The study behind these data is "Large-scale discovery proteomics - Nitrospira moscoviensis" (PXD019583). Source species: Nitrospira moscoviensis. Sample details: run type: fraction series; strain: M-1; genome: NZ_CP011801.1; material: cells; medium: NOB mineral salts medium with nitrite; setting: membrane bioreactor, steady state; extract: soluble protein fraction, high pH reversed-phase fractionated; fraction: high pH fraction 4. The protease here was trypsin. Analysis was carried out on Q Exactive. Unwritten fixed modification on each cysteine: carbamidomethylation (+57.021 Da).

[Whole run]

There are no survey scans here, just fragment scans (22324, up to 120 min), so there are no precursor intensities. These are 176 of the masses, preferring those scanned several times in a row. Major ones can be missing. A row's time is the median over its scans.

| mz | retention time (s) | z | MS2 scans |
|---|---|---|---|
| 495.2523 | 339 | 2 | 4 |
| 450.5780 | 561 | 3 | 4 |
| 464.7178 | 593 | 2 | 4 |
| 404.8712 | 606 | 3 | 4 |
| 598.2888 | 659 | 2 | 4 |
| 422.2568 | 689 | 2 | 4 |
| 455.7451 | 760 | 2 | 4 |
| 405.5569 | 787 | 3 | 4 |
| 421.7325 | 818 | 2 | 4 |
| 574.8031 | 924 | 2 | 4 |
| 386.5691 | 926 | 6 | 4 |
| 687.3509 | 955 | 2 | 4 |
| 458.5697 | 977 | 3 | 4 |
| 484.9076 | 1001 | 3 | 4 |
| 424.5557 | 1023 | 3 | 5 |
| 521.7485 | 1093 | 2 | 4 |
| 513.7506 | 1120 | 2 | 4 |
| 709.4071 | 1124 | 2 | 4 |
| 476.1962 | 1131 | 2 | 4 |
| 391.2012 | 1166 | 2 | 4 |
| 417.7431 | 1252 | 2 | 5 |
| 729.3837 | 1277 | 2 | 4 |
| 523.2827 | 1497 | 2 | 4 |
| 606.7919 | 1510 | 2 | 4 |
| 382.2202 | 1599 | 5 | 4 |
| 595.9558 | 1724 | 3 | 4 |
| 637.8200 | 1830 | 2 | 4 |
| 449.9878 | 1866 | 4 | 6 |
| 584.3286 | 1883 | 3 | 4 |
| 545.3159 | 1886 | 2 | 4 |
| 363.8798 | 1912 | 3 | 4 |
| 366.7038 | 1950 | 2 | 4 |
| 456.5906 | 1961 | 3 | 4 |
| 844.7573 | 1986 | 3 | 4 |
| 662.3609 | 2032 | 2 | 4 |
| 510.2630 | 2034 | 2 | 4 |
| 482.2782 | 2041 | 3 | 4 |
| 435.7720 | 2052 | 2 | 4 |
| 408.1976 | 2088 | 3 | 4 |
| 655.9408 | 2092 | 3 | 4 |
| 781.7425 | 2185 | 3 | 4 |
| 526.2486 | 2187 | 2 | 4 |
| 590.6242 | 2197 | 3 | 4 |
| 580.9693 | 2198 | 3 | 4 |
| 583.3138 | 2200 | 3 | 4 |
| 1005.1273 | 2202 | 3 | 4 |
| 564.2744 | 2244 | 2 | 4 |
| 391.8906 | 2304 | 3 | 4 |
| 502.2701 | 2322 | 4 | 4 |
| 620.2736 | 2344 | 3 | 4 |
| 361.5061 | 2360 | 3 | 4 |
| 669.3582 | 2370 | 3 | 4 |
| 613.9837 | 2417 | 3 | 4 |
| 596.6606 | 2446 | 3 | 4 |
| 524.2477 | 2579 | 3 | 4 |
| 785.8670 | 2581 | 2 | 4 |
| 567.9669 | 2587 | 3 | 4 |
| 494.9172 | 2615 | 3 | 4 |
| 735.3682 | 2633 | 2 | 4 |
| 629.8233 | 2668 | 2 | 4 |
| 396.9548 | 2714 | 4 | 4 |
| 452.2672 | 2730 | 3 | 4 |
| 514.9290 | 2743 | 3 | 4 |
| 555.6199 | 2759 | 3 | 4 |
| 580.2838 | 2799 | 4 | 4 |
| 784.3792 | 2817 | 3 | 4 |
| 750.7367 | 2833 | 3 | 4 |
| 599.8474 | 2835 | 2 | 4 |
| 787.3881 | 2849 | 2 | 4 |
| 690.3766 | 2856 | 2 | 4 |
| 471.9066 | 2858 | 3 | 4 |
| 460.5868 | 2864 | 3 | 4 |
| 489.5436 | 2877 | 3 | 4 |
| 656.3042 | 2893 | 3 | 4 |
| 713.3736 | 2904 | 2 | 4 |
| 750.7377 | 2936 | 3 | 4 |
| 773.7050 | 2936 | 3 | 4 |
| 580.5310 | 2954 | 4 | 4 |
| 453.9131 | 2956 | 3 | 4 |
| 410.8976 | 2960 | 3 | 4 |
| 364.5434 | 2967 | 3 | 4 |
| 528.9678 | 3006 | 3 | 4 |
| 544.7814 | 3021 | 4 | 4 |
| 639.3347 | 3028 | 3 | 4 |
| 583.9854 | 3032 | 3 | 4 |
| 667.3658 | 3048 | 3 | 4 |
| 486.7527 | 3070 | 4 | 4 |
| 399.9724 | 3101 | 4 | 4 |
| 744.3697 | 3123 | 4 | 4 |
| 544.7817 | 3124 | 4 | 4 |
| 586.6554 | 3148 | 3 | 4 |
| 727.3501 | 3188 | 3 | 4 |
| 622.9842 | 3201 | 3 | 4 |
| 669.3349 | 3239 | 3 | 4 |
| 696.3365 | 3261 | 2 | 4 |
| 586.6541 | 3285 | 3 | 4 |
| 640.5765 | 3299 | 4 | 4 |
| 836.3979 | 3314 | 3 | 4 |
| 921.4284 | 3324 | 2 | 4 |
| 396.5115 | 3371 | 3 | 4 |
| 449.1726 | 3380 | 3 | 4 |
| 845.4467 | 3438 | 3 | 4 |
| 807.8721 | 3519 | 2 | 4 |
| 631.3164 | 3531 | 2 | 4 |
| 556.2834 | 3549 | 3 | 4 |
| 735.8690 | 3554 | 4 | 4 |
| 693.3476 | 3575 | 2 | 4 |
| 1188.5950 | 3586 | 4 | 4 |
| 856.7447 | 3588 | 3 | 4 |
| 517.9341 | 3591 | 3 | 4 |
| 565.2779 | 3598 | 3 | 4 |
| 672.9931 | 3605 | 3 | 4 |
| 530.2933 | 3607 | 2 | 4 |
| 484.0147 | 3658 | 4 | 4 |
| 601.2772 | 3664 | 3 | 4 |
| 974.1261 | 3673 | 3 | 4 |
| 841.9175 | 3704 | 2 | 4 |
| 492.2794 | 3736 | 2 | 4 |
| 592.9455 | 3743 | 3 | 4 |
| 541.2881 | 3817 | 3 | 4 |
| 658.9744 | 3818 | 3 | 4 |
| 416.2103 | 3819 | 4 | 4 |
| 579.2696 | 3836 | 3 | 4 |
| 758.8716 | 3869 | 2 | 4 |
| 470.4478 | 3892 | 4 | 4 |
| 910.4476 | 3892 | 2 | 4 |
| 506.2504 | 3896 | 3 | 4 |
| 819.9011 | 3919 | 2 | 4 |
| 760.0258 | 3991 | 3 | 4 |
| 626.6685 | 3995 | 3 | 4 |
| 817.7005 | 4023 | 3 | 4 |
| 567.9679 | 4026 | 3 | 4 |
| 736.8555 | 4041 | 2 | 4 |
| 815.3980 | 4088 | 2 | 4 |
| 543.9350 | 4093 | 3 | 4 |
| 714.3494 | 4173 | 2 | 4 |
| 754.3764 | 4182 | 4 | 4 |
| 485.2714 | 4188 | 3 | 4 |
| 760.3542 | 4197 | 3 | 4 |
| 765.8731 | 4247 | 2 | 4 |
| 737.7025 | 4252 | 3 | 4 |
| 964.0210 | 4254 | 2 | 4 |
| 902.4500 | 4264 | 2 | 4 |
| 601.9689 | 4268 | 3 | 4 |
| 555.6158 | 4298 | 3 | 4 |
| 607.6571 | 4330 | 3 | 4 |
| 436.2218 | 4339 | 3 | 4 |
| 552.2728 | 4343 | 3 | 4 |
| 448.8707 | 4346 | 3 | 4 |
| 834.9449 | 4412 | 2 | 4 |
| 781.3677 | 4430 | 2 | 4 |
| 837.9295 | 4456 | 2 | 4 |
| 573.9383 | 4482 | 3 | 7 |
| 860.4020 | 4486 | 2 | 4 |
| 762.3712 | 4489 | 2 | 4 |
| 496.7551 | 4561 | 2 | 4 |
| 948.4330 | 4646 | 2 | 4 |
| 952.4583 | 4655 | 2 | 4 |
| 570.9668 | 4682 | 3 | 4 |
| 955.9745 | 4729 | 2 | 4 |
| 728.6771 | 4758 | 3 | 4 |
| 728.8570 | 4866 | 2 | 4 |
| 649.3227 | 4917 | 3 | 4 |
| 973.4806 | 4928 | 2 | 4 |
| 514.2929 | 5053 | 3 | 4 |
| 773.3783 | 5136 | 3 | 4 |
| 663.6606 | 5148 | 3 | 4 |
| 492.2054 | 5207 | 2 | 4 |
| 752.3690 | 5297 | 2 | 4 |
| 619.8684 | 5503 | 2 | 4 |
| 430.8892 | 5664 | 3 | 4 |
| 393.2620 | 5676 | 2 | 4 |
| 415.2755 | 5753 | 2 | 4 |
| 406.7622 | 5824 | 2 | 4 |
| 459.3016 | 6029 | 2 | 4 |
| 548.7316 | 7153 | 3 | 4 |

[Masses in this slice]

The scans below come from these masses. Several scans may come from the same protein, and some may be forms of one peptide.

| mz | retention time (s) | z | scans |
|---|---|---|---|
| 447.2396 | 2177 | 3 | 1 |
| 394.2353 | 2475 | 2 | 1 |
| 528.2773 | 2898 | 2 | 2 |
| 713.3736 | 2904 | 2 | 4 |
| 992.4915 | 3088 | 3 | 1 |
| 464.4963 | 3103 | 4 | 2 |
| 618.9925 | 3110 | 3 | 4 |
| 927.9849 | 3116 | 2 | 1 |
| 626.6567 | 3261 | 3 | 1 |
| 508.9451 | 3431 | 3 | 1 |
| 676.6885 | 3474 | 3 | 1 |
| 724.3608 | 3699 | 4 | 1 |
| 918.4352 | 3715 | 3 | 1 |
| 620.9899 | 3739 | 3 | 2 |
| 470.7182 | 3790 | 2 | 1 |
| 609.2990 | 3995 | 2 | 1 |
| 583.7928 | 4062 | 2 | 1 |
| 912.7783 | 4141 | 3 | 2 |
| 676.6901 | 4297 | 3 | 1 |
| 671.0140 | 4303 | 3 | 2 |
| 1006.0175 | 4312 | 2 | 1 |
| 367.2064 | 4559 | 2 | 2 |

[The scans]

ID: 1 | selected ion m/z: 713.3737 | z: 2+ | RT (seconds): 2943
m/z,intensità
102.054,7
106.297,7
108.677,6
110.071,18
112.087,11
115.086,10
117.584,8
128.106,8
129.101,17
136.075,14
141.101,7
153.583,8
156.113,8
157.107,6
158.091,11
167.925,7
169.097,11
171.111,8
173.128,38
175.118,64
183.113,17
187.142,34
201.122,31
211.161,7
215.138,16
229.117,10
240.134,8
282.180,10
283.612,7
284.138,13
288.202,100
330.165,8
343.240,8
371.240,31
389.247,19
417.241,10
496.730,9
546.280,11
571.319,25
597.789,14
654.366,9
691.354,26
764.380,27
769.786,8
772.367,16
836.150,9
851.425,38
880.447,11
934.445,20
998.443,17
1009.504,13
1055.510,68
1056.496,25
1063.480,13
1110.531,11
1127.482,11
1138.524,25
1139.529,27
Putative peptide: TLRPWPEEEIR - 0.99
Annotation: immonium E at 102.054, immonium R-NH3 at 112.087, y1-H2O at 157.107, y1-NH3 at 158.091, y1 at 175.118, a2 at 187.142, b2 at 215.138, y2 at 288.202, a3 at 343.240, b3 at 371.240, y3 at 417.241, y4 at 546.280, y9-NH3^2 at 597.789, b5 at 654.366, b8 at 1009.504, y8 at 1055.510

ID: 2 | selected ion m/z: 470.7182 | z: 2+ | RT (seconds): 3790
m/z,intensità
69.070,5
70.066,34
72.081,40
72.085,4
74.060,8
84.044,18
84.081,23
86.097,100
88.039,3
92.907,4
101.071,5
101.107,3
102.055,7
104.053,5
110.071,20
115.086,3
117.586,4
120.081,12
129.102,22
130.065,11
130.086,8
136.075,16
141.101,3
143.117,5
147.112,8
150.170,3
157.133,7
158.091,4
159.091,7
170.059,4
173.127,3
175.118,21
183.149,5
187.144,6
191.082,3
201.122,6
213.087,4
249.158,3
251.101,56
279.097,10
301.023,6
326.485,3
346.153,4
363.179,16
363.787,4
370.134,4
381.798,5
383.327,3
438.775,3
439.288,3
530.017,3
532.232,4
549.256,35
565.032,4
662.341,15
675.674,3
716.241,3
Putative peptide: DYIWGMR - 0.95
Annotation: immonium L/I at 86.097, a1 at 88.039, immonium M at 104.053, immonium Y at 136.075, y1-NH3 at 158.091, immonium W at 159.091, y1 at 175.118, a2 at 251.101, b2 at 279.097, y3-NH3 at 346.153, y3 at 363.179, y4-NH3 at 532.232, y4 at 549.256, y5 at 662.341

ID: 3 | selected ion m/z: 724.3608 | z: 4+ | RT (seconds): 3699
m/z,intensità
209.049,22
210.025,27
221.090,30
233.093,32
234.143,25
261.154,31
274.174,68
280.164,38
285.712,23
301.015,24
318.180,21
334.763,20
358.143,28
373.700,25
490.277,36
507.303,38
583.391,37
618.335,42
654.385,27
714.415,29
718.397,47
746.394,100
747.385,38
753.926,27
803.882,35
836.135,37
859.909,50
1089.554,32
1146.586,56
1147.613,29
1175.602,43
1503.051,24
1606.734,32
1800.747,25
Putative peptide: RLGYQQPVTMISADDAGPYDRPNISK picked at isotope +2 - 0.90
Annotation: y2 at 234.143, b6^2 at 373.700, b4 at 490.277, b5 at 618.335, y6 at 714.415, a6 at 718.397, b6 at 746.394, y16^2 at 859.909, y9 at 1089.554, y10 at 1146.586

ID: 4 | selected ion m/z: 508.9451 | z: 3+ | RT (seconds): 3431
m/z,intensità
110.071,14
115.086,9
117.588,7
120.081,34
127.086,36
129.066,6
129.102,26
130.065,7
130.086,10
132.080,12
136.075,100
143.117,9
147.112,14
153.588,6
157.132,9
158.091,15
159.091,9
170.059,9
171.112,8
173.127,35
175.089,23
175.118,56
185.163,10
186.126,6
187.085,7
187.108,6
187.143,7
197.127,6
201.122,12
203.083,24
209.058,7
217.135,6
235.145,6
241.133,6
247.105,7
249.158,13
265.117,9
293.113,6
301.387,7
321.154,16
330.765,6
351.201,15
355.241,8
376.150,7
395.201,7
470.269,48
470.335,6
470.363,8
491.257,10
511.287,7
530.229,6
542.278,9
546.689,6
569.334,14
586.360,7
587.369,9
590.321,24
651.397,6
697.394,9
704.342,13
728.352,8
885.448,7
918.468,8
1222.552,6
Putative peptide: RVVDVQVDYVGFK picked at isotope +1 - 0.99
Annotation: b2-NH3^2 at 120.081, y1-H2O at 129.102, y1-NH3 at 130.086, immonium Y at 136.075, y1 at 147.112, y3 at 351.201, b3 at 355.241, b4 at 470.269, b5 at 569.334, b6 at 697.394, y6 at 728.352

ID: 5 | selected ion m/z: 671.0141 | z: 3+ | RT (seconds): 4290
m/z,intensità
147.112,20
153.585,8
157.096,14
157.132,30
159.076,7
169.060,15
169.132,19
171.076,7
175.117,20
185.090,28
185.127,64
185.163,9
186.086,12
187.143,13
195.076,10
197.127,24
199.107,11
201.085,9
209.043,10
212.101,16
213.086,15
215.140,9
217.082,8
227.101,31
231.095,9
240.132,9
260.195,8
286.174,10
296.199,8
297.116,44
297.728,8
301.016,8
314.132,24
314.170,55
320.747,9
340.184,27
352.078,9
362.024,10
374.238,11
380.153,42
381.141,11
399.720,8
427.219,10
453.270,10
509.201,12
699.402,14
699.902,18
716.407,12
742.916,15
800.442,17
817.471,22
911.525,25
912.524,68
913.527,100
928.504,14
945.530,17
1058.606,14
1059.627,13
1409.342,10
Putative peptide: (-17.03)-QGQTESPELIQSIKDQVK - 0.99
Annotation: y1 at 147.112, b2 at 169.060, b3 at 297.116, internal ESP at 314.132, internal PEL at 340.184, y3 at 374.238, b4-H2O at 380.153, b4-NH3 at 381.141, internal SPEL at 427.219, internal PELI at 453.270, b5-H2O at 509.201, y12^2 at 699.402, y12^2 M+1 at 699.902, y13^2 at 742.916, y7-NH3 at 800.442, y7 at 817.471, y8-NH3 at 928.504, y8 at 945.530, y9 at 1058.606

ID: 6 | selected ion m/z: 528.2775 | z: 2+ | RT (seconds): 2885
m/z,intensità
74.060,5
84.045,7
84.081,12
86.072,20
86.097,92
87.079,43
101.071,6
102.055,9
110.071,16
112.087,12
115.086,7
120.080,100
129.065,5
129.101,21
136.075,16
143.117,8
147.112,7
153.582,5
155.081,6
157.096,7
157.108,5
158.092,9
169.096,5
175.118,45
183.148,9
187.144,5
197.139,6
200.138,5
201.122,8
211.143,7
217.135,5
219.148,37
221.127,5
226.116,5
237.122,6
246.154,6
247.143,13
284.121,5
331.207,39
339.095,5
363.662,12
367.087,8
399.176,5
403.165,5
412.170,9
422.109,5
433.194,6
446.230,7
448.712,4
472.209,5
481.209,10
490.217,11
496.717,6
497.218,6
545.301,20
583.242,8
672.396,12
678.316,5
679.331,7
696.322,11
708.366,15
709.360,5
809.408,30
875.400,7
Putative peptide: VFTYGELAR - 0.99
Annotation: immonium T at 74.060, immonium E-H2O at 84.045, immonium L/I at 86.097, immonium E at 102.055, immonium R-NH3 at 112.087, immonium F at 120.080, immonium Y at 136.075, y1-H2O at 157.108, y1-NH3 at 158.092, y1 at 175.118, a2 at 219.148, y2 at 246.154, b2 at 247.143, y5 at 545.301, y6 at 708.366, y7 at 809.408

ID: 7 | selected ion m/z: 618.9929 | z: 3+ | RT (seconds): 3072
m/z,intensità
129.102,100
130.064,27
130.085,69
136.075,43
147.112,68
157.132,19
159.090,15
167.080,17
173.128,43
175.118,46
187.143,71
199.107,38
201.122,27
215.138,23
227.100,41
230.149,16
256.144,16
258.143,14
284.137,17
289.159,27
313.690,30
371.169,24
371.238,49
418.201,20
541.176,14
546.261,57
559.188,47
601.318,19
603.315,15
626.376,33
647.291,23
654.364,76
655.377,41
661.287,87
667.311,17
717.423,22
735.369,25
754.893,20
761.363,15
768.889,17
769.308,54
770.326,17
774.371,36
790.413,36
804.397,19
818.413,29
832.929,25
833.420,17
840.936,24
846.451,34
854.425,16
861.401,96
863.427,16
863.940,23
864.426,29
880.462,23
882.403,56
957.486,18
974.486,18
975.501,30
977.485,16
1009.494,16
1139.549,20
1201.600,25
Against scan 1, the neutral mass is about 429.22 Da heavier. Recurring here: that scan's b2, b3, b5 and b8. Shifted by that mass: that scan's y2 to 717.423 (y6 here), y3 to 846.451 (y7 here), y4 to 975.501 (y8 here).
Putative peptide: TLRPWPEEEIREATK - 0.99
Annotation: y1-H2O at 129.102, y1-NH3 at 130.085, y1 at 147.112, immonium W at 159.090, a2 at 187.143, b2 at 215.138, y2-H2O at 230.149, b3 at 371.238, a5 at 626.376, b5 at 654.364, y6 at 717.423, b12^2 at 768.889, b13^2 at 804.397, y7 at 846.451, b7-NH3 at 863.427, b7 at 880.462, y8-H2O at 957.486, y8 at 975.501, b8 at 1009.494, y10 at 1201.600
Likely interfering peptide: CSSHSPLLISIDQEGGR (3+, m/z 619.30): y1 at 175.118, y3 at 289.159, y4 at 418.201, y5 at 546.261, b5 at 559.188, y6 at 661.287, y7 at 774.371, y8 at 861.401, b8 at 882.403, y9 at 974.486

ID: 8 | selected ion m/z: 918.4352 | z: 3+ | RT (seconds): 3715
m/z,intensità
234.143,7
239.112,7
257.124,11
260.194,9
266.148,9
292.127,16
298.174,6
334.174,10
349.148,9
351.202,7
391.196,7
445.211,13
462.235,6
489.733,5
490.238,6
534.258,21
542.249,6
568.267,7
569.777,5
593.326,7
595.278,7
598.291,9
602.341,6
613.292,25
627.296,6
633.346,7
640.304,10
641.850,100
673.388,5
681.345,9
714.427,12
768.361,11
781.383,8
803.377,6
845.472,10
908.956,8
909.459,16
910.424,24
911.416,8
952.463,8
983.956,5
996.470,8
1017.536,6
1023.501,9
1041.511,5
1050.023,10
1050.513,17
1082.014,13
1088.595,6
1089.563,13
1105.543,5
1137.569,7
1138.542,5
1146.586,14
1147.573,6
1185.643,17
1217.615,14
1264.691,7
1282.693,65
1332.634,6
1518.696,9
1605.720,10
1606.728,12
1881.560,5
Putative peptide: LGYQQPVTM(+15.99)ISADDAGPYDRPNISK picked at isotope +1 - 0.50 / LGYQQ(+0.98)PVTM(+15.99)ISADDAGPYDRPNISK - 0.30 / LGYQ(+0.98)QPVTM(+15.99)ISADDAGPYDRPNISK - 0.05
The 1 Da shift has two readings: isotope or deamidation.
Annotation (best match): y2 at 234.143, internal PVT at 298.174, b3 at 334.174, internal GYQ at 349.148, b4-NH3 at 445.211, b4 at 462.235, y6 at 714.427, y15^2 at 803.377, y18^2 at 983.956, y20-CH4SO^2 at 1050.023, y20^2 at 1082.014, y9 at 1089.563, y10 at 1146.586, b10 at 1147.573, y11 at 1217.615, y12 at 1332.634, y14 at 1518.696, y15 at 1605.720, b15 at 1606.728

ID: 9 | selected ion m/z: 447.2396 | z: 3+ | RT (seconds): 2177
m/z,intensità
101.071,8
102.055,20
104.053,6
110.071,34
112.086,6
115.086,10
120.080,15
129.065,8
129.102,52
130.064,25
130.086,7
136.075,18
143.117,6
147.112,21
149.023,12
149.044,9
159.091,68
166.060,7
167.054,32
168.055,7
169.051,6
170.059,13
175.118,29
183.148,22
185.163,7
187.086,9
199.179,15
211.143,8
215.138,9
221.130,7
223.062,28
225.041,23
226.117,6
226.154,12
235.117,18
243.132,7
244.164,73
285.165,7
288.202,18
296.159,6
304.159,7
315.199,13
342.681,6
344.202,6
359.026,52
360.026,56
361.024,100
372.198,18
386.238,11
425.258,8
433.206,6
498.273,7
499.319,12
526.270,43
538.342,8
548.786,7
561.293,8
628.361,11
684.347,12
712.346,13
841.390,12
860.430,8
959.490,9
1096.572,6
Putative peptide: RQSPGWELAAPK - 0.99
Annotation: immonium Q at 101.071, immonium E at 102.055, immonium R-NH3 at 112.086, y1-H2O at 129.102, y1-NH3 at 130.086, y1 at 147.112, immonium W at 159.091, y2-H2O at 226.154, y2 at 244.164, b2 at 285.165, y3 at 315.199, a3 at 344.202, b3 at 372.198, y4 at 386.238, a5 at 498.273, y5 at 499.319, b5 at 526.270, y6 at 628.361, b6 at 712.346, b7 at 841.390

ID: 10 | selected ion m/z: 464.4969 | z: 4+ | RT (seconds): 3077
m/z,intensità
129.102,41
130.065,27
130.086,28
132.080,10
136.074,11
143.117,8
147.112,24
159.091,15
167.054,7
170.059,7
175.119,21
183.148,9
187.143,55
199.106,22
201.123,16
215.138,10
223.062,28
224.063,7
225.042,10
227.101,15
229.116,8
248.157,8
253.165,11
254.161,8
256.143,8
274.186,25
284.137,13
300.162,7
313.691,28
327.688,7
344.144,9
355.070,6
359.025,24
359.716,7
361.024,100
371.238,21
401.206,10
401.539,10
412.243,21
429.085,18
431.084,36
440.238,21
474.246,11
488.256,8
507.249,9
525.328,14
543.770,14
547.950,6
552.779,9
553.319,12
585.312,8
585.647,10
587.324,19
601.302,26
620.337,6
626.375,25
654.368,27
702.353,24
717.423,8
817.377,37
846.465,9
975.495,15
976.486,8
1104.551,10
Same neutral mass as scan 7, at another charge and at about the same time. Shared peaks include that scan's b2, b3, b5, y1, y6, y7 and y8.
Putative peptide: TLRPWPEEEIREATK - 0.99
Annotation: y1-H2O at 129.102, y1-NH3 at 130.086, y1 at 147.112, immonium W at 159.091, a2 at 187.143, b2 at 215.138, y2 at 248.157, b5^2 at 327.688, b3 at 371.238, y10^3 at 401.206, y10^3 M+1 at 401.539, internal RPW at 440.238, y8^2 at 488.256, y9-H2O^2 at 543.770, y9^2 at 552.779, internal LRPW at 553.319, y14^3 at 585.312, y14^3 M+1 at 585.647, y10^2 at 601.302, a5 at 626.375, b5 at 654.368, y6 at 717.423, y7 at 846.465, y8 at 975.495, y9 at 1104.551

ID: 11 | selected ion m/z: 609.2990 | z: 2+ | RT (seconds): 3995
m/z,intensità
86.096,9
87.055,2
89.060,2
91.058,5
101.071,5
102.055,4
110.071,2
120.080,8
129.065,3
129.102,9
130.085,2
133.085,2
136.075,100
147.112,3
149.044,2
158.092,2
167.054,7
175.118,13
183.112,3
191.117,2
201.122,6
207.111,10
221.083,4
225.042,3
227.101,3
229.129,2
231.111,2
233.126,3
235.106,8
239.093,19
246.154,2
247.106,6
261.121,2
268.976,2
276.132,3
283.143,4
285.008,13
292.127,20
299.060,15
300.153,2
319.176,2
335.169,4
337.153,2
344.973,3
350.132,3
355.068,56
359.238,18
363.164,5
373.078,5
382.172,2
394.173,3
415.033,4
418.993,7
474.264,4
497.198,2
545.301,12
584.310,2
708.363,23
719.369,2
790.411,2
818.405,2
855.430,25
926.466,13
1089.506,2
Putative peptide: GAYAFYADLAR - 0.99
Annotation: immonium L/I at 86.096, a2 at 101.071, immonium F at 120.080, b2 at 129.065, immonium Y at 136.075, y1-NH3 at 158.092, y1 at 175.118, internal AY-CO at 207.111, y2-NH3 at 229.129, internal AY at 235.106, y2 at 246.154, b3 at 292.127, internal ADL at 300.153, a4 at 335.169, internal YAD at 350.132, y3 at 359.238, b4 at 363.164, internal YAF at 382.172, y4 at 474.264, internal FYAD at 497.198, y5 at 545.301, y6 at 708.363, y7 at 855.430, y8 at 926.466

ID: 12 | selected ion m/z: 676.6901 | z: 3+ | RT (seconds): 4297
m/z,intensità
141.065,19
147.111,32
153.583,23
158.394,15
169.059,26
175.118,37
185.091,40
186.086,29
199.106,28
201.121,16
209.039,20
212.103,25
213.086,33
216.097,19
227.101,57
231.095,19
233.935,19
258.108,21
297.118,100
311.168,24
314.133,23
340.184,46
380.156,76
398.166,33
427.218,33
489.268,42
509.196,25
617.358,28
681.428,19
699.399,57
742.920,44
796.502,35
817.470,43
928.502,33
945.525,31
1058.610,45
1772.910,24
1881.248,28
Compared with scan 5, the neutral mass is about 17.03 Da heavier. Recurring here: scan 5's y1, y7, y8, y9, y12^2 and y13^2. Shifted by that mass: scan 5's b2 to 186.086.
Putative peptide: QGQTESPELIQSIKDQVK - 0.99
Annotation: y1 at 147.111, b2-NH3 at 169.059, internal SP at 185.091, b2 at 186.086, internal PE-CO at 199.106, internal SI at 201.121, internal TE-H2O at 213.086, internal QS at 216.097, internal PE at 227.101, internal TE at 231.095, b3-NH3 at 297.118, internal ESP at 314.133, internal PEL at 340.184, b4-NH3 at 398.166, internal SPEL at 427.218, y4 at 489.268, y5 at 617.358, y12^2 at 699.399, y13^2 at 742.920, y7 at 817.470, y8-NH3 at 928.502, y8 at 945.525, y9 at 1058.610

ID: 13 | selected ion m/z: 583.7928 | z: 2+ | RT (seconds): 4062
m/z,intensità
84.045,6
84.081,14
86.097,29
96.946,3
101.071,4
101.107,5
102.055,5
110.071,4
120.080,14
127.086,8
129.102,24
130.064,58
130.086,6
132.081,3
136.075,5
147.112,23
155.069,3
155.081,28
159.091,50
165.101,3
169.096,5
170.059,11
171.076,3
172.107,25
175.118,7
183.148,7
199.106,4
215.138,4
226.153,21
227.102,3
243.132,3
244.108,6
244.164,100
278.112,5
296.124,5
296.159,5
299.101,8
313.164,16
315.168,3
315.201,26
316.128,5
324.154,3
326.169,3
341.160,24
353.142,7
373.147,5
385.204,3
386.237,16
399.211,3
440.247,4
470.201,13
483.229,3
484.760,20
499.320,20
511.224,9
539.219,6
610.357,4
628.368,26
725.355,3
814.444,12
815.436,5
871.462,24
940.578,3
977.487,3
Compared with scan 9, the neutral mass is about 173.13 Da lighter. The peaks in common include that scan's y1, y2, y3, y4, y5 and y6. Shifted by that mass: that scan's b5 to 353.142 (b4 here), b6 to 539.219 (b5 here).
Putative peptide: (-17.03)-QSPGWELAAPK - 0.99
Annotation: a1 at 84.045, immonium K-NH3 at 84.081, immonium L/I at 86.097, immonium Q at 101.071, immonium K at 101.107, immonium E at 102.055, internal PG-CO at 127.086, y1-H2O at 129.102, y1-NH3 at 130.086, y1 at 147.112, internal PG at 155.081, immonium W at 159.091, internal AP at 169.096, a2 at 171.076, internal EL-CO at 215.138, y2-H2O at 226.153, internal EL at 243.132, internal GW at 244.108, y2 at 244.164, b3-H2O at 278.112, b3 at 296.124, y3 at 315.201, internal WE at 316.128, internal PGW at 341.160, b4 at 353.142, internal GWE at 373.147, internal ELAA at 385.204, y4 at 386.237, y7-NH3^2 at 399.211, internal PGWE at 470.201, y9^2 at 484.760, y5 at 499.320, a5 at 511.224, b5 at 539.219, y6-H2O at 610.357, y6 at 628.368, y7 at 814.444, y8 at 871.462

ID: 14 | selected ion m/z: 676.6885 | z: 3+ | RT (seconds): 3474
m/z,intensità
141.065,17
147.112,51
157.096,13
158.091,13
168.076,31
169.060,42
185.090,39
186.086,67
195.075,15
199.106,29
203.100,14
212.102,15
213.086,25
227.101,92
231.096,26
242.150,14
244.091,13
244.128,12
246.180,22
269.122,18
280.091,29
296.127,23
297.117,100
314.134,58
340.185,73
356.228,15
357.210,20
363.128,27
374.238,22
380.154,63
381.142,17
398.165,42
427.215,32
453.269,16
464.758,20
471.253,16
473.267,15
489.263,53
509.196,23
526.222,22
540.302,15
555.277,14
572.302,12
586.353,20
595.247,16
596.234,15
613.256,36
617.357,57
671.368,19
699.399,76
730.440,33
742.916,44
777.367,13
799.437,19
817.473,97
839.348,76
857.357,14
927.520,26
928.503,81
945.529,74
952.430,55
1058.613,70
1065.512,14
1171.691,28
Same precursor as scan 12, but 14 min earlier. Recurring here: scan 12's y1, y4, y5, y7, y8, y9, y12^2 and y13^2.
Putative peptide: QGQTESPELIQSIKDQVK - 0.99
Annotation: y1 at 147.112, internal SP-CO at 157.096, a2 at 158.091, b2-H2O at 168.076, b2-NH3 at 169.060, internal SP at 185.090, b2 at 186.086, internal PE-CO at 199.106, internal TE-CO at 203.100, internal TE-H2O at 213.086, internal PE at 227.101, internal TE at 231.096, internal IQ at 242.150, internal DQ at 244.091, internal KD at 244.128, y2 at 246.180, b3-NH3 at 297.117, internal ESP at 314.134, internal PEL at 340.185, y3-H2O at 356.228, y3-NH3 at 357.210, y3 at 374.238, b4-NH3 at 398.165, internal SPEL at 427.215, internal PELI at 453.269, y8-NH3^2 at 464.758, y4-H2O at 471.253, y8^2 at 473.267, y4 at 489.263, b5-H2O at 526.222, y10^2 at 586.353, b6-H2O at 613.256, y5 at 617.357, y12^2 at 699.399, y6 at 730.440, y13^2 at 742.916, y7 at 817.473, b8-H2O at 839.348, b8 at 857.357, y8-H2O at 927.520, y8-NH3 at 928.503, y8 at 945.529, b9-H2O at 952.430, y9 at 1058.613, b10-H2O at 1065.512, y10 at 1171.691

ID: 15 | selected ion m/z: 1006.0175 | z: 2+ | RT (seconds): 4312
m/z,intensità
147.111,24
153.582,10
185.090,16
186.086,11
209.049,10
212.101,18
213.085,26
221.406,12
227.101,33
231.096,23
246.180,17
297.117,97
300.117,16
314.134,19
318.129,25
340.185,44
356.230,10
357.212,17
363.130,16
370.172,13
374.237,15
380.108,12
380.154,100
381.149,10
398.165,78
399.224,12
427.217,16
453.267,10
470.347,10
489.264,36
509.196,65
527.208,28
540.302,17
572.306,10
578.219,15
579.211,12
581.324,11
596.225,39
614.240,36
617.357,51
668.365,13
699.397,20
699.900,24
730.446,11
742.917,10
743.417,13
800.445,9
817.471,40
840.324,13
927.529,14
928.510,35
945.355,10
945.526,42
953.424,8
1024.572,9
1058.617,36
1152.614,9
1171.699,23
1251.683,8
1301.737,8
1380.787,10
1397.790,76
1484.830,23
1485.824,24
Same neutral mass as scan 5, in a different charge state and at about the same time. The peaks in common include scan 5's b3, y1, y3, y7, y8, y9, y12^2 and y13^2.
Putative peptide: (-17.03)-QGQTESPELIQSIKDQVK - 0.99
Annotation: y1 at 147.111, internal SP at 185.090, internal GQ at 186.086, internal TE-H2O at 213.085, internal PE at 227.101, internal TE at 231.096, y2 at 246.180, b3 at 297.117, internal TES-H2O at 300.117, internal ESP at 314.134, internal TES at 318.129, internal PEL at 340.185, y3-H2O at 356.230, y3-NH3 at 357.212, a4 at 370.172, y3 at 374.237, b4-H2O at 380.154, b4 at 398.165, internal SPEL at 427.217, internal PELI at 453.267, y4 at 489.264, b5-H2O at 509.196, b5 at 527.208, internal PELIQ at 581.324, b6-H2O at 596.225, b6 at 614.240, y5 at 617.357, y12^2 at 699.397, y12^2 M+1 at 699.900, y6 at 730.446, y13^2 at 742.917, y13^2 M+1 at 743.417, y7-NH3 at 800.445, y7 at 817.471, b8 at 840.324, y8-H2O at 927.529, y8-NH3 at 928.510, y8 at 945.526, b9 at 953.424, y9 at 1058.617, y10 at 1171.699, y12-NH3 at 1380.787, y12 at 1397.790, y13 at 1484.830, y13 M+1 at 1485.824

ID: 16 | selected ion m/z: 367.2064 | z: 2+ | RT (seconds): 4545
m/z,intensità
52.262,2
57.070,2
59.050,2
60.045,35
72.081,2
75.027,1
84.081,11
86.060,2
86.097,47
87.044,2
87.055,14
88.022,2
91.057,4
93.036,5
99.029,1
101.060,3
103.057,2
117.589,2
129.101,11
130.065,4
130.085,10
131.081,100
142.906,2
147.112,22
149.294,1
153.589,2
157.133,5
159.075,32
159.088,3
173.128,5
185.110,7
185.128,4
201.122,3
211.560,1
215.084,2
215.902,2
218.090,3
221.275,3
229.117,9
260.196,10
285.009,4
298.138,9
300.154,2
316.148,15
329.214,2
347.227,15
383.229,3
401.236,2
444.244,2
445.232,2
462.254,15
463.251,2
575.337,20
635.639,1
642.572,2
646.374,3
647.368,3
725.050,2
Putative peptide: TVGESIK - 0.80
Annotation: immonium S at 60.045, immonium V at 72.081, immonium K-NH3 at 84.081, immonium L/I at 86.097, y1-H2O at 129.101, y1-NH3 at 130.085, y1 at 147.112, a2 at 173.128, b2 at 201.122, y2 at 260.196, y3-H2O at 329.214, y3 at 347.227

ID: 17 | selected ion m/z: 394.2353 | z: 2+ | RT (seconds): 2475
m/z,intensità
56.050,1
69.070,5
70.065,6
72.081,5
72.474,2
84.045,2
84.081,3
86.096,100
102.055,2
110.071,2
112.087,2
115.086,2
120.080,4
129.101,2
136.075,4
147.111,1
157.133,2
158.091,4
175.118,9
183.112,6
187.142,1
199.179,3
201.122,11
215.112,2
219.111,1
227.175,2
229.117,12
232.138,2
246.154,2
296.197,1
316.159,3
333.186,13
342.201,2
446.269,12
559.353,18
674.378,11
Putative peptide: IDLLTGR - 0.99
Annotation: immonium L/I at 86.096, immonium R-NH3 at 112.087, y1-NH3 at 158.091, y1 at 175.118, internal LL-CO at 199.179, a2 at 201.122, y2-NH3 at 215.112, internal LL at 227.175, b2 at 229.117, y2 at 232.138, y3-NH3 at 316.159, y3 at 333.186, b3 at 342.201, y4 at 446.269, y5 at 559.353, y6 at 674.378

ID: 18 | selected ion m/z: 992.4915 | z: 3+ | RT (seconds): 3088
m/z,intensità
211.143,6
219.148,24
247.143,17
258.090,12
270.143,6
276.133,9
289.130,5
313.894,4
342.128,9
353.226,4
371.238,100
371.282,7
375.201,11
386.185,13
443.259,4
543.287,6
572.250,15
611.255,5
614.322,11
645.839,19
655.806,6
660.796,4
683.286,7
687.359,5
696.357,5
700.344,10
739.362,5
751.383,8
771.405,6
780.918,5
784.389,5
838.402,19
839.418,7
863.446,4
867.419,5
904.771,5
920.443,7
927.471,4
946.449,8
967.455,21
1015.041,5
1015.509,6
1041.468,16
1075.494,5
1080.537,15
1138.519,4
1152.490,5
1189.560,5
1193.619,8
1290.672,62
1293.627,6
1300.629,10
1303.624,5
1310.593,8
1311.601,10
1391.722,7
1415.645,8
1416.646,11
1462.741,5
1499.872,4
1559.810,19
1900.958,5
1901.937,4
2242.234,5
Putative peptide: no reliable match
Seems to contain ions of: VFQPCKADKPEDPATPIIESHAGDPVR (3+, m/z 992.16): b2 at 247.143, y3 at 371.238, b3 at 375.201, y5 at 543.287, y6 at 614.322, y7 at 751.383, b8 at 946.449, y9 at 967.455, y10 at 1080.537, y12 at 1290.672, b11 at 1300.629, y13 at 1391.722, y15 at 1559.810

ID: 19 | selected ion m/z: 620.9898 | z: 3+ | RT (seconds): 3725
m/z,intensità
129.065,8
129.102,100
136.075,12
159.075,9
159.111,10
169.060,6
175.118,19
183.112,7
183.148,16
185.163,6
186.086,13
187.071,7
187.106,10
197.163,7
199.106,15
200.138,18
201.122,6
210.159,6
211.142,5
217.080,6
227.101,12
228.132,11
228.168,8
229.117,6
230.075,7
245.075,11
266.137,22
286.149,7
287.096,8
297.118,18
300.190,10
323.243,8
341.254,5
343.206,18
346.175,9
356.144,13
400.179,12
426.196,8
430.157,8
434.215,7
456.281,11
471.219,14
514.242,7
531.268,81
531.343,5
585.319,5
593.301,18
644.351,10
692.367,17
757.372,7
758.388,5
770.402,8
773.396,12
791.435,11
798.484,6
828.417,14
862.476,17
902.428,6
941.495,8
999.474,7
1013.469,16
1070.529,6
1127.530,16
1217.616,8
Putative peptide: NLEVHVVAPEEIPMQR - 0.99
Annotation: y1 at 175.118, a2 at 200.138, b2 at 228.132, y4^2 at 266.137, y2-NH3 at 286.149, internal PEE at 356.144, y3 at 434.215, y4-NH3 at 514.242, y4 at 531.268, b5 at 593.301, y5 at 644.351, b6 at 692.367, y6 at 773.396, b7 at 791.435, b8 at 862.476, y7 at 902.428, y9 at 1070.529, b11 at 1217.616

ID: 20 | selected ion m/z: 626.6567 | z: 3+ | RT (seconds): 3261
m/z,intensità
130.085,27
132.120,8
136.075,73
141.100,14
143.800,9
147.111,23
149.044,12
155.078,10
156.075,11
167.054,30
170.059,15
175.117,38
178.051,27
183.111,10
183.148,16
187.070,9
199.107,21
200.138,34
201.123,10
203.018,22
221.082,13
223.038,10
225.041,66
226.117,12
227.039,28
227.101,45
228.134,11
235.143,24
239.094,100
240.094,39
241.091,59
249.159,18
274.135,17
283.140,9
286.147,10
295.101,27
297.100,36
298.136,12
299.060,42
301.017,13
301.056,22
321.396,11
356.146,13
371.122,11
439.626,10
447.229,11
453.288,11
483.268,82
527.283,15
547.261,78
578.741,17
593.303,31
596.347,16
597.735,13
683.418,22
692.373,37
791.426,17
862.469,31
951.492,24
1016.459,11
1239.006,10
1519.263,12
Putative peptide: NLEVHVVAPEEIPM(+15.99)QR picked at isotope +1 - 0.80
Annotation: y1 at 175.117, a2 at 200.138, b2 at 228.134, y4^2 at 274.135, y2-NH3 at 286.147, internal APE at 298.136, y4 at 547.261, b5 at 593.303, y5-CH4SO at 596.347, b6 at 692.373, b7 at 791.426, b8 at 862.469

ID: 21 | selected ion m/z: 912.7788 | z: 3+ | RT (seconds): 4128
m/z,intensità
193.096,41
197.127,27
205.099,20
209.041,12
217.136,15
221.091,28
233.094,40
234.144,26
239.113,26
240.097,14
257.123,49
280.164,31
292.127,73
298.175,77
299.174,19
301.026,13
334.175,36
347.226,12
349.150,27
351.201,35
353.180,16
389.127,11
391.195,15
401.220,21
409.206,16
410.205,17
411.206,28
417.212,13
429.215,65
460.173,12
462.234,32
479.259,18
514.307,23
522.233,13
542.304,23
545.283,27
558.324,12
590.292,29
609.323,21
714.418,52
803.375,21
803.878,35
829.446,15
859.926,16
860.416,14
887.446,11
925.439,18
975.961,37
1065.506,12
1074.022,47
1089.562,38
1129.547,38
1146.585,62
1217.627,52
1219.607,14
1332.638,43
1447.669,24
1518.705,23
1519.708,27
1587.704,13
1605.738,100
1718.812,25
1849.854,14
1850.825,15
Putative peptide: LGYQQPVTMISADDAGPYDRPNISK - 0.99
Annotation: internal GY-CO at 193.096, internal PV at 197.127, internal TM-CO at 205.099, internal GY at 221.091, internal TM at 233.094, y2 at 234.144, internal QQ at 257.123, internal PVT-H2O at 280.164, internal YQ at 292.127, internal PVT at 298.175, b3 at 334.175, y3 at 347.226, internal GYQ at 349.150, internal SADD at 389.127, internal PVTM at 429.215, b4 at 462.234, y9^2 at 545.283, y5 at 558.324, b5 at 590.292, y11^2 at 609.323, y6 at 714.418, y15^2 at 803.375, y15^2 M+1 at 803.878, y7 at 829.446, y16^2 at 859.926, b8 at 887.446, y17^2 at 925.439, y18^2 at 975.961, y20-NH3^2 at 1065.506, y20^2 at 1074.022, y9 at 1089.562, y10-NH3 at 1129.547, y10 at 1146.585, y11 at 1217.627, y12 at 1332.638, y13 at 1447.669, y14 at 1518.705, b14 at 1519.708, y15 at 1605.738, y16 at 1718.812, y17 at 1849.854

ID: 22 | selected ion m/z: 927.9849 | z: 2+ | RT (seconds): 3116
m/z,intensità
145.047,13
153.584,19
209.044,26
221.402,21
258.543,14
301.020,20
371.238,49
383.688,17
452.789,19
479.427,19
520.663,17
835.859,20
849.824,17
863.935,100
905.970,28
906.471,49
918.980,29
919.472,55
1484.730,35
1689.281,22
Putative peptide: TLRPWPEEEIREATK - 0.60
Annotation: b3 at 371.238, p-H2O^2 at 918.980, p-NH3^2 at 919.472, y12 at 1484.730

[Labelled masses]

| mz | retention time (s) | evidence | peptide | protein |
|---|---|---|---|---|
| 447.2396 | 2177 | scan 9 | RQSPGWELAAPK | acsA |
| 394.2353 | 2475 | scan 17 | IDLLTGR | Ferredoxin--NAD(+) reductase (A0A0K2GA10) |
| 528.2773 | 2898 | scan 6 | VFTYGELAR | acsA |
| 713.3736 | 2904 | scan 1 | TLRPWPEEEIR | porA |
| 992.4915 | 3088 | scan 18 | unassigned | - |
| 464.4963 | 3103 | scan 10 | TLRPWPEEEIREATK | porA |
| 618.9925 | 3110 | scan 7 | TLRPWPEEEIREATK | porA |
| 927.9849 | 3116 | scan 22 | TLRPWPEEEIREATK (uncertain) | porA, if the peptide is right |
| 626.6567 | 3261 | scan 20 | NLEVHVVAPEEIPM(+15.99)QR picked at isotope +1 (uncertain) | Ferredoxin--NAD(+) reductase (A0A0K2GA10), if the peptide is right |
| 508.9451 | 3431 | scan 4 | RVVDVQVDYVGFK picked at isotope +1 | hpt |
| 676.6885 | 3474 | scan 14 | QGQTESPELIQSIKDQVK | acsA |
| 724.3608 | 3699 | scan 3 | RLGYQQPVTMISADDAGPYDRPNISK picked at isotope +2 | Ferredoxin--NAD(+) reductase (A0A0K2GA10) |
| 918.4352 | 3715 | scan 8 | LGYQQPVTM(+15.99)ISADDAGPYDRPNISK picked at isotope +1 (uncertain) | Ferredoxin--NAD(+) reductase (A0A0K2GA10) |
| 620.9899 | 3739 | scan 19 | NLEVHVVAPEEIPMQR | Ferredoxin--NAD(+) reductase (A0A0K2GA10) |
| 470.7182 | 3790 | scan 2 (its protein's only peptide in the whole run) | DYIWGMR | Spore protein YkvP/CgeB glycosyl transferase-like domain-containing protein (A0A0K2GGE9) (rests on one peptide) |
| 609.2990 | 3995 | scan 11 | GAYAFYADLAR | hpt |
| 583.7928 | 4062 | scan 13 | (-17.03)-QSPGWELAAPK | acsA |
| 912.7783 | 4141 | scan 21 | LGYQQPVTMISADDAGPYDRPNISK | Ferredoxin--NAD(+) reductase (A0A0K2GA10) |
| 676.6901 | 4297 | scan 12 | QGQTESPELIQSIKDQVK | acsA |
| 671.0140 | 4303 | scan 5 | (-17.03)-QGQTESPELIQSIKDQVK | acsA |
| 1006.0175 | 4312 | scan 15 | (-17.03)-QGQTESPELIQSIKDQVK | acsA |
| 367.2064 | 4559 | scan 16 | TVGESIK (uncertain) | acsA, if the peptide is right |

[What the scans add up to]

- Scans 1, 7 and 10: 2 peptides of Pyruvate:ferredoxin oxidoreductase alpha subunit (porA, A0A0K2G8Q9). These scans cover residues 322-336 of its 403 residues. Scan 22 may belong here too.
- Scans 3, 8, 17, 19 and 21: 4 peptides of Ferredoxin--NAD(+) reductase (NITMOv2_1384, A0A0K2GA10). These scans cover residues 149-174, 199-205 and 293-308 of its 519 residues. Scan 20 may belong here too.
- Scans 4 and 11: 2 peptides of Hypoxanthine phosphoribosyltransferase (hpt, A0A0K2GBF0). These scans cover residues 43-53 and 134-146 of its 180 residues.
- Scans 5, 6, 9, 12, 13, 14 and 15: 4 peptides of Acetate--CoA ligase (acsA, A0A0K2GF43). These scans cover residues 109-117, 222-233 and 564-581 of its 629 residues. Scan 16 may belong here too.